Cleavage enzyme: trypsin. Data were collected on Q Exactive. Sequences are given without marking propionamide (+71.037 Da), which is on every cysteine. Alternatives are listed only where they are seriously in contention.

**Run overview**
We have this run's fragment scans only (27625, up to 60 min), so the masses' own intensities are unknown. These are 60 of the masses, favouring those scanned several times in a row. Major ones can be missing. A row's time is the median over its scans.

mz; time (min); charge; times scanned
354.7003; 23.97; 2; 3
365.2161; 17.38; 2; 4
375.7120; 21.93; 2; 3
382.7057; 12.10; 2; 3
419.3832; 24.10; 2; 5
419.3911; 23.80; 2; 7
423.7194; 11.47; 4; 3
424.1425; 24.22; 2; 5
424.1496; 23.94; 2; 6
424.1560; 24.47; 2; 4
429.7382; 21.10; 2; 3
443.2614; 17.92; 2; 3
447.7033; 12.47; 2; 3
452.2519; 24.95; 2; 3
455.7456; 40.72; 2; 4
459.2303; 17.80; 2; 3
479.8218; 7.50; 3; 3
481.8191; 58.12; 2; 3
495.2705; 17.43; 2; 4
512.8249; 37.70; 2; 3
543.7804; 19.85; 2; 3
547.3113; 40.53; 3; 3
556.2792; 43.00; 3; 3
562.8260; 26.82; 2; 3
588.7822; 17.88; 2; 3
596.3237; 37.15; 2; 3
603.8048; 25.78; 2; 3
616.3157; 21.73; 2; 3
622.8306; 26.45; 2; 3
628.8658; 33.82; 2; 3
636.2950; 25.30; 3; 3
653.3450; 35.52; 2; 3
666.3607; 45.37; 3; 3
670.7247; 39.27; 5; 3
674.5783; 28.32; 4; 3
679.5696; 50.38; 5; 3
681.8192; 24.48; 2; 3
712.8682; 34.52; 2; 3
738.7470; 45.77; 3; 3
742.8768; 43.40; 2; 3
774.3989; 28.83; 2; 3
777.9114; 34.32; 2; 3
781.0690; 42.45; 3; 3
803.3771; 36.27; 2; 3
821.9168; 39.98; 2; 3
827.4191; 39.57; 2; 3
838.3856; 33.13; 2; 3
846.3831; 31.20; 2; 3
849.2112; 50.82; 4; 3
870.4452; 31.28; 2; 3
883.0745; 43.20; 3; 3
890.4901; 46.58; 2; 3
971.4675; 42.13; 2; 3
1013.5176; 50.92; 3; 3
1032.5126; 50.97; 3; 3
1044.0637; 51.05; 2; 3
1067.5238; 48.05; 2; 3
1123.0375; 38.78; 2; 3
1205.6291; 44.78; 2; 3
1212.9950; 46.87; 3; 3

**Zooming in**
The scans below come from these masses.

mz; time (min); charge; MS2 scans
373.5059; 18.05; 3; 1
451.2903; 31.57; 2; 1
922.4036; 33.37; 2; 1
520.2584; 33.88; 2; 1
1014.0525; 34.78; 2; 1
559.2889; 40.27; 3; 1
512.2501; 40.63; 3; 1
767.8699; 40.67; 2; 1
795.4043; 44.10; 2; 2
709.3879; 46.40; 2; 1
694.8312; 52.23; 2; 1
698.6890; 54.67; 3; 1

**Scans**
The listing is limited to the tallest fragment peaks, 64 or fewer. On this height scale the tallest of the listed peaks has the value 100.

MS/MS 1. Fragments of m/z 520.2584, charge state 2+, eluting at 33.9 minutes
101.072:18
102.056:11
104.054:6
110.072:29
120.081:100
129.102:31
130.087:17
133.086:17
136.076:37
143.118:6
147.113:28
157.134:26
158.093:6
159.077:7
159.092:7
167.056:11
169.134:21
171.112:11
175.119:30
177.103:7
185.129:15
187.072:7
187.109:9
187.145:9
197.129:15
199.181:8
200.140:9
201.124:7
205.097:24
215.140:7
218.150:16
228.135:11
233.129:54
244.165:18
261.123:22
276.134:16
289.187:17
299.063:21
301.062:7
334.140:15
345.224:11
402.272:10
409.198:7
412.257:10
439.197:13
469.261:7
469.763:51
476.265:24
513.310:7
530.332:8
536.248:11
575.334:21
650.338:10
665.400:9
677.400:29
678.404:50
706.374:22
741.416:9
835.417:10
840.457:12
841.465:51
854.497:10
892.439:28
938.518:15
Labelled peaks: 102.056 (imm. E) | 104.054 (imm. M) | 120.081 (imm. F) | 158.093 (y1-NH3+) | 175.119 (y1+) | 177.103 (a2+) | 205.097 (b2+) | 334.140 (b3+) | 345.224 (y3+) | 476.265 (y4+) | 575.334 (y5+) | 706.374 (y6+) | 835.417 (y7+) | 892.439 (y8+)
First choice: FGEMVMAVR
Confidence: 0.99

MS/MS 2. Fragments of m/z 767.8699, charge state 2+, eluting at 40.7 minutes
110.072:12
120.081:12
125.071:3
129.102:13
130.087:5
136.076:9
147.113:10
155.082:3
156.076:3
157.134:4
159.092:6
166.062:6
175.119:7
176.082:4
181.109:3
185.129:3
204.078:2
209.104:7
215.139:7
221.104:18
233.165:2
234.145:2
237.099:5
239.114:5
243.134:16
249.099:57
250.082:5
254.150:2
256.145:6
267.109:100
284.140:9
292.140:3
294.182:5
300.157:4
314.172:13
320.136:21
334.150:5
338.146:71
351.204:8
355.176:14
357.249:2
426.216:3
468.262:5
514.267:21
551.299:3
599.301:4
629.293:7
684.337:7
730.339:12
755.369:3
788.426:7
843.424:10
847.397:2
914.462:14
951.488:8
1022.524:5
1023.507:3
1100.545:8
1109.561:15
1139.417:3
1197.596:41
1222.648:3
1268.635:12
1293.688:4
Labelled peaks: 110.072 (imm. H) | 120.081 (imm. F) | 129.102 (y1-H2O+) | 130.087 (y1-NH3+) | 136.076 (imm. Y) | 147.113 (y1+) | 157.134 (internal-AL-CO) | 159.092 (imm. W) | 181.109 (internal-HA-CO) | 185.129 (internal-AL) | 209.104 (internal-HA) | 215.139 (internal-LT) | 239.114 (a2+) | 249.099 (b2-H2O+) | 256.145 (internal-PW-CO) | 267.109 (b2+) | 284.140 (internal-PW) | 294.182 (y2+) | 320.136 (b3-H2O+) | 338.146 (b3+) | 351.204 (y3+) | 355.176 (internal-APW) | 426.216 (internal-APWA) | 468.262 (internal-PWAL) | 514.267 (y4+) | 599.301 (y10++) | 629.293 (y5+) | 684.337 (internal-PWALTD) | 730.339 (y6+) | 843.424 (y7+) | 914.462 (y8+) | 1100.545 (y9+) | 1197.596 (y10+) | 1268.635 (y11+)
First choice: EHAPWALTDYGFK
Confidence: 0.99

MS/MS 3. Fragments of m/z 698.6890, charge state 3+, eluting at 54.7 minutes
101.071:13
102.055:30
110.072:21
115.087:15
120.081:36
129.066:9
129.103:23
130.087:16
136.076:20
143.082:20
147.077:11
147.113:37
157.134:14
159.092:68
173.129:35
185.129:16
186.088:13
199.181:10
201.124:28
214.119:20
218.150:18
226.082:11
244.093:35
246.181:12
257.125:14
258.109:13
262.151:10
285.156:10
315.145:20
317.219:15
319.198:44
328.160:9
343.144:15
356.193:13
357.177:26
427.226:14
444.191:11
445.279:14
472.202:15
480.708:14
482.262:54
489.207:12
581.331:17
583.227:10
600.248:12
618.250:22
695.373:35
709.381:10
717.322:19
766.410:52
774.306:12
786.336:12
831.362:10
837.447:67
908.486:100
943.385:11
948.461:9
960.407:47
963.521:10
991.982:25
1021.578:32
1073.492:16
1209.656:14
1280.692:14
Labelled peaks: 101.071 (imm. Q) | 102.055 (imm. E) | 115.087 (internal-AA-CO) | 129.103 (y1-H2O+) | 130.087 (y1-NH3+) | 136.076 (imm. Y) | 143.082 (internal-AA) | 147.077 (a2+) | 147.113 (y1+) | 157.134 (internal-IA-CO) | 159.092 (imm. W) | 185.129 (internal-IA) | 186.088 (internal-AN) | 201.124 (y2-NH3+) | 214.119 (internal-VN) | 218.150 (y2+) | 226.082 (internal-NE-H2O) | 244.093 (internal-NE) | 257.125 (internal-AAN) | 258.109 (internal-QE) | 285.156 (internal-ANV) | 315.145 (internal-WQ) | 319.198 (y3+) | 328.160 (internal-AAAN) | 343.144 (b3-H2O+) | 356.193 (internal-AANV) | 357.177 (internal-QEV) | 444.191 (internal-WQE) | 472.202 (internal-EVNE) | 482.262 (y4+) | 489.207 (b4+) | 581.331 (y5+) | 600.248 (b5-H2O+) | 618.250 (b5+) | 695.373 (y6+) | 717.322 (b6+) | 766.410 (y7+) | 831.362 (b7+) | 837.447 (y8+) | 908.486 (y9+) | 943.385 (b8-NH3+) | 960.407 (b8+) | 1021.578 (y10+) | 1073.492 (b9+)
First choice: SSWQEVNELIAAANVYTAK
Confidence: 0.99

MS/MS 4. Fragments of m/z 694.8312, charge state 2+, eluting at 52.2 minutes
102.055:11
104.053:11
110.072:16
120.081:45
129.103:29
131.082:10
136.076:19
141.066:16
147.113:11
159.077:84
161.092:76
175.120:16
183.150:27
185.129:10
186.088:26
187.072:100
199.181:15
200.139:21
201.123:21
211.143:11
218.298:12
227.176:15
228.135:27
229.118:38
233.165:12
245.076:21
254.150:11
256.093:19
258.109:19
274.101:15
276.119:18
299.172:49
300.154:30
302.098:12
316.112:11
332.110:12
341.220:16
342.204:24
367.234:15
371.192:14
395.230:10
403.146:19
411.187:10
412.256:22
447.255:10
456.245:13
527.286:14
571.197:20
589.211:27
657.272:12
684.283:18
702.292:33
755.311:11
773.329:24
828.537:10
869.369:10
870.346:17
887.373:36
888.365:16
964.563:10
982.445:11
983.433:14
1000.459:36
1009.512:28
Labelled peaks: 102.055 (imm. E) | 131.082 (a2+) | 141.066 (b2-H2O+) | 159.077 (b2+) | 161.092 (y2+) | 256.093 (b3-H2O+) | 258.109 (y3-H2O+) | 274.101 (b3+) | 276.119 (y3+) | 299.172 (internal-LAN) | 300.154 (internal-GEL) | 302.098 (internal-DEG) | 316.112 (internal-EGE) | 332.110 (internal-SDE) | 341.220 (internal-NLL) | 342.204 (internal-LLD) | 371.192 (y4-H2O+) | 403.146 (b4+) | 412.256 (internal-LANL) | 456.245 (internal-NLLD) | 571.197 (b6-H2O+) | 589.211 (b6+) | 684.283 (b7-H2O+) | 702.292 (b7+) | 773.329 (b8+) | 869.369 (b9-H2O+) | 870.346 (b9-NH3+) | 887.373 (b9+) | 982.445 (b10-H2O+) | 983.433 (b10-NH3+) | 1000.459 (b10+)
First choice: ASDEGELANLLDAA
Confidence: 0.99

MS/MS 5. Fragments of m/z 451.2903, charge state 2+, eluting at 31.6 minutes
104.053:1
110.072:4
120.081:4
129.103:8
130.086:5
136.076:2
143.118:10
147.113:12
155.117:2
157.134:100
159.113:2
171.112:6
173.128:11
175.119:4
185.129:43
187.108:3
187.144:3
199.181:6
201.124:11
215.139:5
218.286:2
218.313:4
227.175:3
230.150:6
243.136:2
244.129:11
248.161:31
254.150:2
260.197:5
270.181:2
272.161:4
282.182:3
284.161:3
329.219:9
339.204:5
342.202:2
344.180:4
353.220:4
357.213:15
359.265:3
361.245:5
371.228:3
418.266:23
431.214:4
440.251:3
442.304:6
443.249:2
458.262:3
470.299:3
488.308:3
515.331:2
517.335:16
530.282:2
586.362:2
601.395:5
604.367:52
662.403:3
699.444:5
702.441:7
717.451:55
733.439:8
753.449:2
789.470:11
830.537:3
Labelled peaks: 129.103 (y1-H2O+) | 130.086 (y1-NH3+) | 143.118 (internal-GI-CO) | 147.113 (y1+) | 157.134 (a2+) | 159.113 (internal-SV-CO) | 171.112 (internal-GI) | 185.129 (b2+) | 187.108 (internal-SV) | 187.144 (internal-IT-CO) | 199.181 (internal-LL-CO) | 201.124 (y4-NH3++) | 215.139 (internal-IT) | 227.175 (internal-LL) | 230.150 (y2-H2O+) | 244.129 (internal-SVG) | 248.161 (y2+) | 254.150 (internal-GIT-H2O) | 270.181 (internal-VGI) | 272.161 (internal-GIT) | 357.213 (internal-LSVG) | 361.245 (y3+) | 371.228 (internal-VGIT) | 418.266 (y4+) | 517.335 (y5+) | 586.362 (y6-H2O+) | 604.367 (y6+) | 699.444 (y7-H2O+) | 717.451 (y7+) | 830.537 (y8+)
First choice: ALLSVGITK
Confidence: 0.99

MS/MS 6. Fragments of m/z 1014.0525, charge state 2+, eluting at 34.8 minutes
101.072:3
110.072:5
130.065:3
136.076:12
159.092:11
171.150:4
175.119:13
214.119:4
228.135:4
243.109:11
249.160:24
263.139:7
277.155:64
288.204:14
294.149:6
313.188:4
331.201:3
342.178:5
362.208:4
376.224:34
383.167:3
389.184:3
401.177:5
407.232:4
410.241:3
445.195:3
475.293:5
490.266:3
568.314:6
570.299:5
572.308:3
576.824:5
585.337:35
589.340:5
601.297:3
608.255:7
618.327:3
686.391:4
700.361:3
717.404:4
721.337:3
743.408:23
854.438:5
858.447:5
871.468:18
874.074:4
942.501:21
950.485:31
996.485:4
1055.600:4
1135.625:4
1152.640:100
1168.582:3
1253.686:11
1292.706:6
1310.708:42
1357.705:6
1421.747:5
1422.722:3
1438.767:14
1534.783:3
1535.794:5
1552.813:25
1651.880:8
Labelled peaks: 101.072 (imm. Q) | 136.076 (imm. Y) | 175.119 (y1+) | 214.119 (internal-VN) | 243.109 (internal-NQ) | 249.160 (a2+) | 263.139 (internal-YV) | 277.155 (b2+) | 288.204 (y2+) | 313.188 (internal-VVN) | 342.178 (internal-VNQ) | 362.208 (internal-YVV) | 376.224 (b3+) | 401.177 (internal-NQGT) | 410.241 (internal-PLAQ) | 475.293 (b4+) | 568.314 (y5-NH3+) | 572.308 (b5-NH3+) | 576.824 (y11++) | 585.337 (y5+) | 589.340 (b5+) | 686.391 (y6+) | 743.408 (y7+) | 854.438 (y8-NH3+) | 871.468 (y8+) | 942.501 (y9+) | 1152.640 (y11+) | 1253.686 (y12+) | 1292.706 (y13-H2O+) | 1310.708 (y13+) | 1421.747 (y14-NH3+) | 1438.767 (y14+) | 1535.794 (y15-NH3+) | 1552.813 (y15+) | 1651.880 (y16+)
First choice: IYVVNQGTPLAQGTPAEIR
Confidence: 0.99

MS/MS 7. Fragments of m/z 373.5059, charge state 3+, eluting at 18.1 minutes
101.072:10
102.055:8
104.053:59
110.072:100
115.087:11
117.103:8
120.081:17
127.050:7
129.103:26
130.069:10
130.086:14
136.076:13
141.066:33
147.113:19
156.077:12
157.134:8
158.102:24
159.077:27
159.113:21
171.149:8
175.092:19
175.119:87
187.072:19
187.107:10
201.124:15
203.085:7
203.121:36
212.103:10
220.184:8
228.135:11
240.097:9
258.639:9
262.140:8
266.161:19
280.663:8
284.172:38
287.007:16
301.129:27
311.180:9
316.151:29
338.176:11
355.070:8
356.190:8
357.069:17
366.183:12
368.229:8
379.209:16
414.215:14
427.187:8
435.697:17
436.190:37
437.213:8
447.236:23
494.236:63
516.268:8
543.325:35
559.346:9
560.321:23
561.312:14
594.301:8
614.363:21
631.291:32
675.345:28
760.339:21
Labelled peaks: 101.072 (imm. Q) | 102.055 (imm. E) | 104.053 (imm. M) | 110.072 (imm. H) | 120.081 (imm. F) | 175.119 (y1+) | 203.121 (a2+) | 316.151 (y5++) | 435.697 (y7-H2O++) | 436.190 (y7-NH3++) | 437.213 (y3+) | 494.236 (y4+) | 631.291 (y5+) | 760.339 (y6+)
First choice: MVQEHGFDR
Confidence: 0.98

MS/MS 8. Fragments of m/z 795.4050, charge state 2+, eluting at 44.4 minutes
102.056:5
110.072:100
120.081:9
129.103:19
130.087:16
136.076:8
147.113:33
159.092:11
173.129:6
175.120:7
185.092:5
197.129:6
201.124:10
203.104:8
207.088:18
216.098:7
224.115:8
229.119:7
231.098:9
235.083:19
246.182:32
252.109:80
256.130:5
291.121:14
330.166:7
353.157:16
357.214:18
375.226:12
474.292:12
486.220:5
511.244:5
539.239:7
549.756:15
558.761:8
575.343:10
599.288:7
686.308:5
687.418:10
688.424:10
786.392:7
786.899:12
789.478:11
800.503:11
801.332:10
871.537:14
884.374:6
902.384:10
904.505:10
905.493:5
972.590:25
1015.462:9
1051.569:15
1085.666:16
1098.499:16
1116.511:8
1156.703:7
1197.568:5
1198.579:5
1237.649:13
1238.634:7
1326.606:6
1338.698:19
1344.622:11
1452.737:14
Labelled peaks: 102.056 (imm. E) | 110.072 (imm. H) | 120.081 (imm. F) | 129.103 (y1-H2O+) | 130.087 (y1-NH3+) | 147.113 (y1+) | 159.092 (imm. W) | 173.129 (internal-TV-CO) | 201.124 (internal-TV) | 216.098 (internal-NT) | 224.115 (a2+) | 229.119 (internal-VE) | 235.083 (b2-NH3+) | 246.182 (y2+) | 252.109 (b2+) | 330.166 (internal-DTL) | 353.157 (b3+) | 357.214 (y3-H2O+) | 375.226 (y3+) | 474.292 (y4+) | 511.244 (a4+) | 539.239 (b4+) | 549.756 (b9-H2O++) | 558.761 (b9++) | 575.343 (y5+) | 599.288 (b10-H2O++) | 686.308 (b5+) | 688.424 (y6+) | 786.392 (parent-H2O++) | 786.899 (parent-NH3++) | 789.478 (y7+) | 801.332 (b6+) | 884.374 (b7-H2O+) | 902.384 (b7+) | 904.505 (y8+) | 1015.462 (b8+) | 1051.569 (y9+) | 1098.499 (b9-H2O+) | 1116.511 (b9+) | 1197.568 (b10-H2O+) | 1198.579 (b10-H2O+ isotope) | 1237.649 (y10+) | 1326.606 (b11-H2O+) | 1338.698 (y11+) | 1344.622 (b11+) | 1452.737 (y12+)
First choice: HNTWFDTLTVEVK
Confidence: 0.99

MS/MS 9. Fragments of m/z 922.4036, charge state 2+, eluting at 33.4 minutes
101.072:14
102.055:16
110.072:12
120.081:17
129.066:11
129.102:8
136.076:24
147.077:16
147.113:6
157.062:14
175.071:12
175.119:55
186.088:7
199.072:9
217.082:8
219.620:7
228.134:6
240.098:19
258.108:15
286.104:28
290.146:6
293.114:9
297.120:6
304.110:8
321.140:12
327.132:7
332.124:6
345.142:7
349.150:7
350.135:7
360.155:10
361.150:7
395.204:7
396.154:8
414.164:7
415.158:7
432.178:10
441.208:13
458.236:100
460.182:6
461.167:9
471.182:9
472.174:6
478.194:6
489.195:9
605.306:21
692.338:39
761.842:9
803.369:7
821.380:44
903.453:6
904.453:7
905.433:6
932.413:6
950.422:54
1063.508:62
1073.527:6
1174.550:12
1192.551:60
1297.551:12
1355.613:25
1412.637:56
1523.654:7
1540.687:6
Labelled peaks: 101.072 (imm. Q) | 102.055 (imm. E) | 120.081 (imm. F) | 136.076 (imm. Y) | 147.077 (a2+) | 157.062 (b2-H2O+) | 175.071 (b2+) | 175.119 (y1+) | 186.088 (internal-QG) | 199.072 (internal-SE-H2O) | 217.082 (internal-SE) | 240.098 (internal-EQ-H2O) | 258.108 (internal-EQ) | 286.104 (b3-H2O+) | 290.146 (y2+) | 293.114 (internal-YE) | 304.110 (b3+) | 327.132 (internal-SEQ-H2O) | 332.124 (internal-GYE-H2O) | 345.142 (internal-SEQ) | 349.150 (internal-QGY) | 350.135 (internal-GYE) | 414.164 (b4-H2O+) | 432.178 (b4+) | 441.208 (y4-NH3+) | 458.236 (y4+) | 471.182 (b5-H2O+) | 478.194 (internal-EQGY) | 489.195 (b5+) | 605.306 (y5+) | 692.338 (y6+) | 761.842 (y13-H2O++) | 803.369 (y7-H2O+) | 821.380 (y7+) | 932.413 (y8-H2O+) | 950.422 (y8+) | 1063.508 (y9+) | 1192.551 (y10+) | 1355.613 (y11+) | 1412.637 (y12+) | 1523.654 (y13-NH3+) | 1540.687 (y13+)
First choice: SSEQGYELEESFPADR
Confidence: 0.99

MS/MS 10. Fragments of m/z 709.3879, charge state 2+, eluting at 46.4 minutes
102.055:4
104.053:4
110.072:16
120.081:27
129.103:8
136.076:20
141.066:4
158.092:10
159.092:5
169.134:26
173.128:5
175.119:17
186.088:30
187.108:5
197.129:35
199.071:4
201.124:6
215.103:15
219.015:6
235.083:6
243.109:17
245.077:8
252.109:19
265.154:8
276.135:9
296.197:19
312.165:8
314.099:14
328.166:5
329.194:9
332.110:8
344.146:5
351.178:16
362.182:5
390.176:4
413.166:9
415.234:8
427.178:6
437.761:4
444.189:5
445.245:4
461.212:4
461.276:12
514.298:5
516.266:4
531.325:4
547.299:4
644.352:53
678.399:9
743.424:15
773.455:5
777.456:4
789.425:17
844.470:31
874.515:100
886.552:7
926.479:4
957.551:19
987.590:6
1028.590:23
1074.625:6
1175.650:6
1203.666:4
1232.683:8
Labelled peaks: 102.055 (imm. E) | 120.081 (imm. F) | 158.092 (y1-NH3+) | 175.119 (y1+) | 187.108 (a2+) | 215.103 (b2+) | 314.099 (internal-DES-H2O) | 332.110 (internal-DES) | 344.146 (b3+) | 413.166 (b4-H2O+) | 415.234 (internal-PVFA) | 437.761 (y8++) | 514.298 (y5-NH3+) | 531.325 (y5+) | 678.399 (y6+) | 777.456 (y7+) | 874.515 (y8+) | 987.590 (y9+) | 1074.625 (y10+) | 1203.666 (y11+)
First choice: VDESLPVFAVVSR
Confidence: 0.99
Probable co-eluting peptide: NAGFALTVPFAPGR, charge 2, m/z 709.38; its peaks: 186.088 (b2+) | 243.109 (b3+) | 329.194 (y3+) | 390.176 (b4+) | 461.212 (b5+) | 547.299 (y5+) | 644.352 (y6+) | 743.424 (y7+) | 844.470 (y8+) | 957.551 (y9+) | 1028.590 (y10+) | 1232.683 (y12+)

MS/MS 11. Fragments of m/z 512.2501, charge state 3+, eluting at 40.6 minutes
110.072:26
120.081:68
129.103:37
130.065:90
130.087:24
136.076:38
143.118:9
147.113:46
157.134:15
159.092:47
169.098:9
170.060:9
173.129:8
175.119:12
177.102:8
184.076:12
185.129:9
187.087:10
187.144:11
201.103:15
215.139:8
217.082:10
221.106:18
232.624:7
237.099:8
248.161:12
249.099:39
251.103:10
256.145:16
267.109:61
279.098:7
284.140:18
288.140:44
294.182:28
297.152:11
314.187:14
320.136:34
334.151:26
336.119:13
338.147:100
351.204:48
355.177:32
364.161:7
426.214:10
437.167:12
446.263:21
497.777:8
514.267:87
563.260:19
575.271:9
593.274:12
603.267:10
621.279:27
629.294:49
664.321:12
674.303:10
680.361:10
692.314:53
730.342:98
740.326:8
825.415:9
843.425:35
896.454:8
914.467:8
The same neutral mass as scan 2, in a different charge state and at about the same time. Recurring here: scan 2's y1+, y2+, y3+, y4+, y5+, y6+, y7+ and y8+.
Labelled peaks: 110.072 (imm. H) | 120.081 (imm. F) | 129.103 (y1-H2O+) | 130.087 (y1-NH3+) | 136.076 (imm. Y) | 147.113 (y1+) | 157.134 (internal-AL-CO) | 159.092 (imm. W) | 169.098 (internal-AP) | 185.129 (internal-AL) | 187.144 (internal-LT-CO) | 215.139 (internal-LT) | 217.082 (internal-TD) | 249.099 (b2-H2O+) | 251.103 (internal-DY-CO) | 256.145 (internal-PW-CO) | 267.109 (b2+) | 279.098 (internal-DY) | 284.140 (internal-PW) | 294.182 (y2+) | 320.136 (b3-H2O+) | 336.119 (internal-DYG) | 338.147 (b3+) | 351.204 (y3+) | 355.177 (internal-APW) | 426.214 (internal-APWA) | 437.167 (internal-TDYG) | 514.267 (y4+) | 603.267 (b5-H2O+) | 621.279 (b5+) | 629.294 (y5+) | 664.321 (a6+) | 674.303 (b6-H2O+) | 692.314 (b6+) | 730.342 (y6+) | 825.415 (y7-H2O+) | 843.425 (y7+) | 896.454 (y8-H2O+) | 914.467 (y8+)
First choice: EHAPWALTDYGFK
Confidence: 0.99

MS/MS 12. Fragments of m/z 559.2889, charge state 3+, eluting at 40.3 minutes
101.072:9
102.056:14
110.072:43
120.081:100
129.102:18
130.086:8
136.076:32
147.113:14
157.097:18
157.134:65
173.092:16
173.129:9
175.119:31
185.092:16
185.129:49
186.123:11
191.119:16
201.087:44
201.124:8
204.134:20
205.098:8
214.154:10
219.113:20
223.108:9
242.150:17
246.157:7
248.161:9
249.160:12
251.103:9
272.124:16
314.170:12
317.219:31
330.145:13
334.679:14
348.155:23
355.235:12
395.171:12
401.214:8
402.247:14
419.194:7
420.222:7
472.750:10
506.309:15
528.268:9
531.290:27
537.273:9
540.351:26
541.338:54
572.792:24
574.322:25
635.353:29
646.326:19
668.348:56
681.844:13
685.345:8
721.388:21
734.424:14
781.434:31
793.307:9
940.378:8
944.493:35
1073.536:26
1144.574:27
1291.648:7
Labelled peaks: 101.072 (imm. Q) | 102.056 (imm. E) | 110.072 (imm. H) | 120.081 (imm. F) | 136.076 (imm. Y) | 157.134 (a2+) | 173.092 (internal-AE-CO) | 175.119 (y1+) | 185.129 (b2+) | 191.119 (internal-AF-CO) | 201.087 (internal-AE) | 219.113 (internal-AF) | 272.124 (internal-AEA) | 314.170 (b3+) | 330.145 (internal-EAF-H2O) | 334.679 (y5++) | 348.155 (internal-EAF) | 395.171 (internal-HEQ) | 402.247 (y3+) | 419.194 (internal-AEAF) | 472.750 (y7++) | 528.268 (y8-H2O++) | 531.290 (y4+) | 537.273 (y8++) | 572.792 (y9++) | 646.326 (y10++) | 668.348 (y5+) | 681.844 (y11++) | 781.434 (y6+) | 944.493 (y7+) | 1073.536 (y8+) | 1144.574 (y9+) | 1291.648 (y10+)
First choice: LAEAFAEYLHEQVR
Confidence: 0.99

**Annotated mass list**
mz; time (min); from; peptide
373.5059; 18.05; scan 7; MVQEHGFDR
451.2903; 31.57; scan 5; ALLSVGITK
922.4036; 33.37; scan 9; SSEQGYELEESFPADR
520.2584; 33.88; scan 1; FGEMVMAVR
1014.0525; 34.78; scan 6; IYVVNQGTPLAQGTPAEIR
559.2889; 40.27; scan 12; LAEAFAEYLHEQVR
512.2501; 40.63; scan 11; EHAPWALTDYGFK
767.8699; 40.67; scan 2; EHAPWALTDYGFK
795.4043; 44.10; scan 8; HNTWFDTLTVEVK
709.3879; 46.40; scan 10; VDESLPVFAVVSR
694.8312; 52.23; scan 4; ASDEGELANLLDAA
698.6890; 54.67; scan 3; SSWQEVNELIAAANVYTAK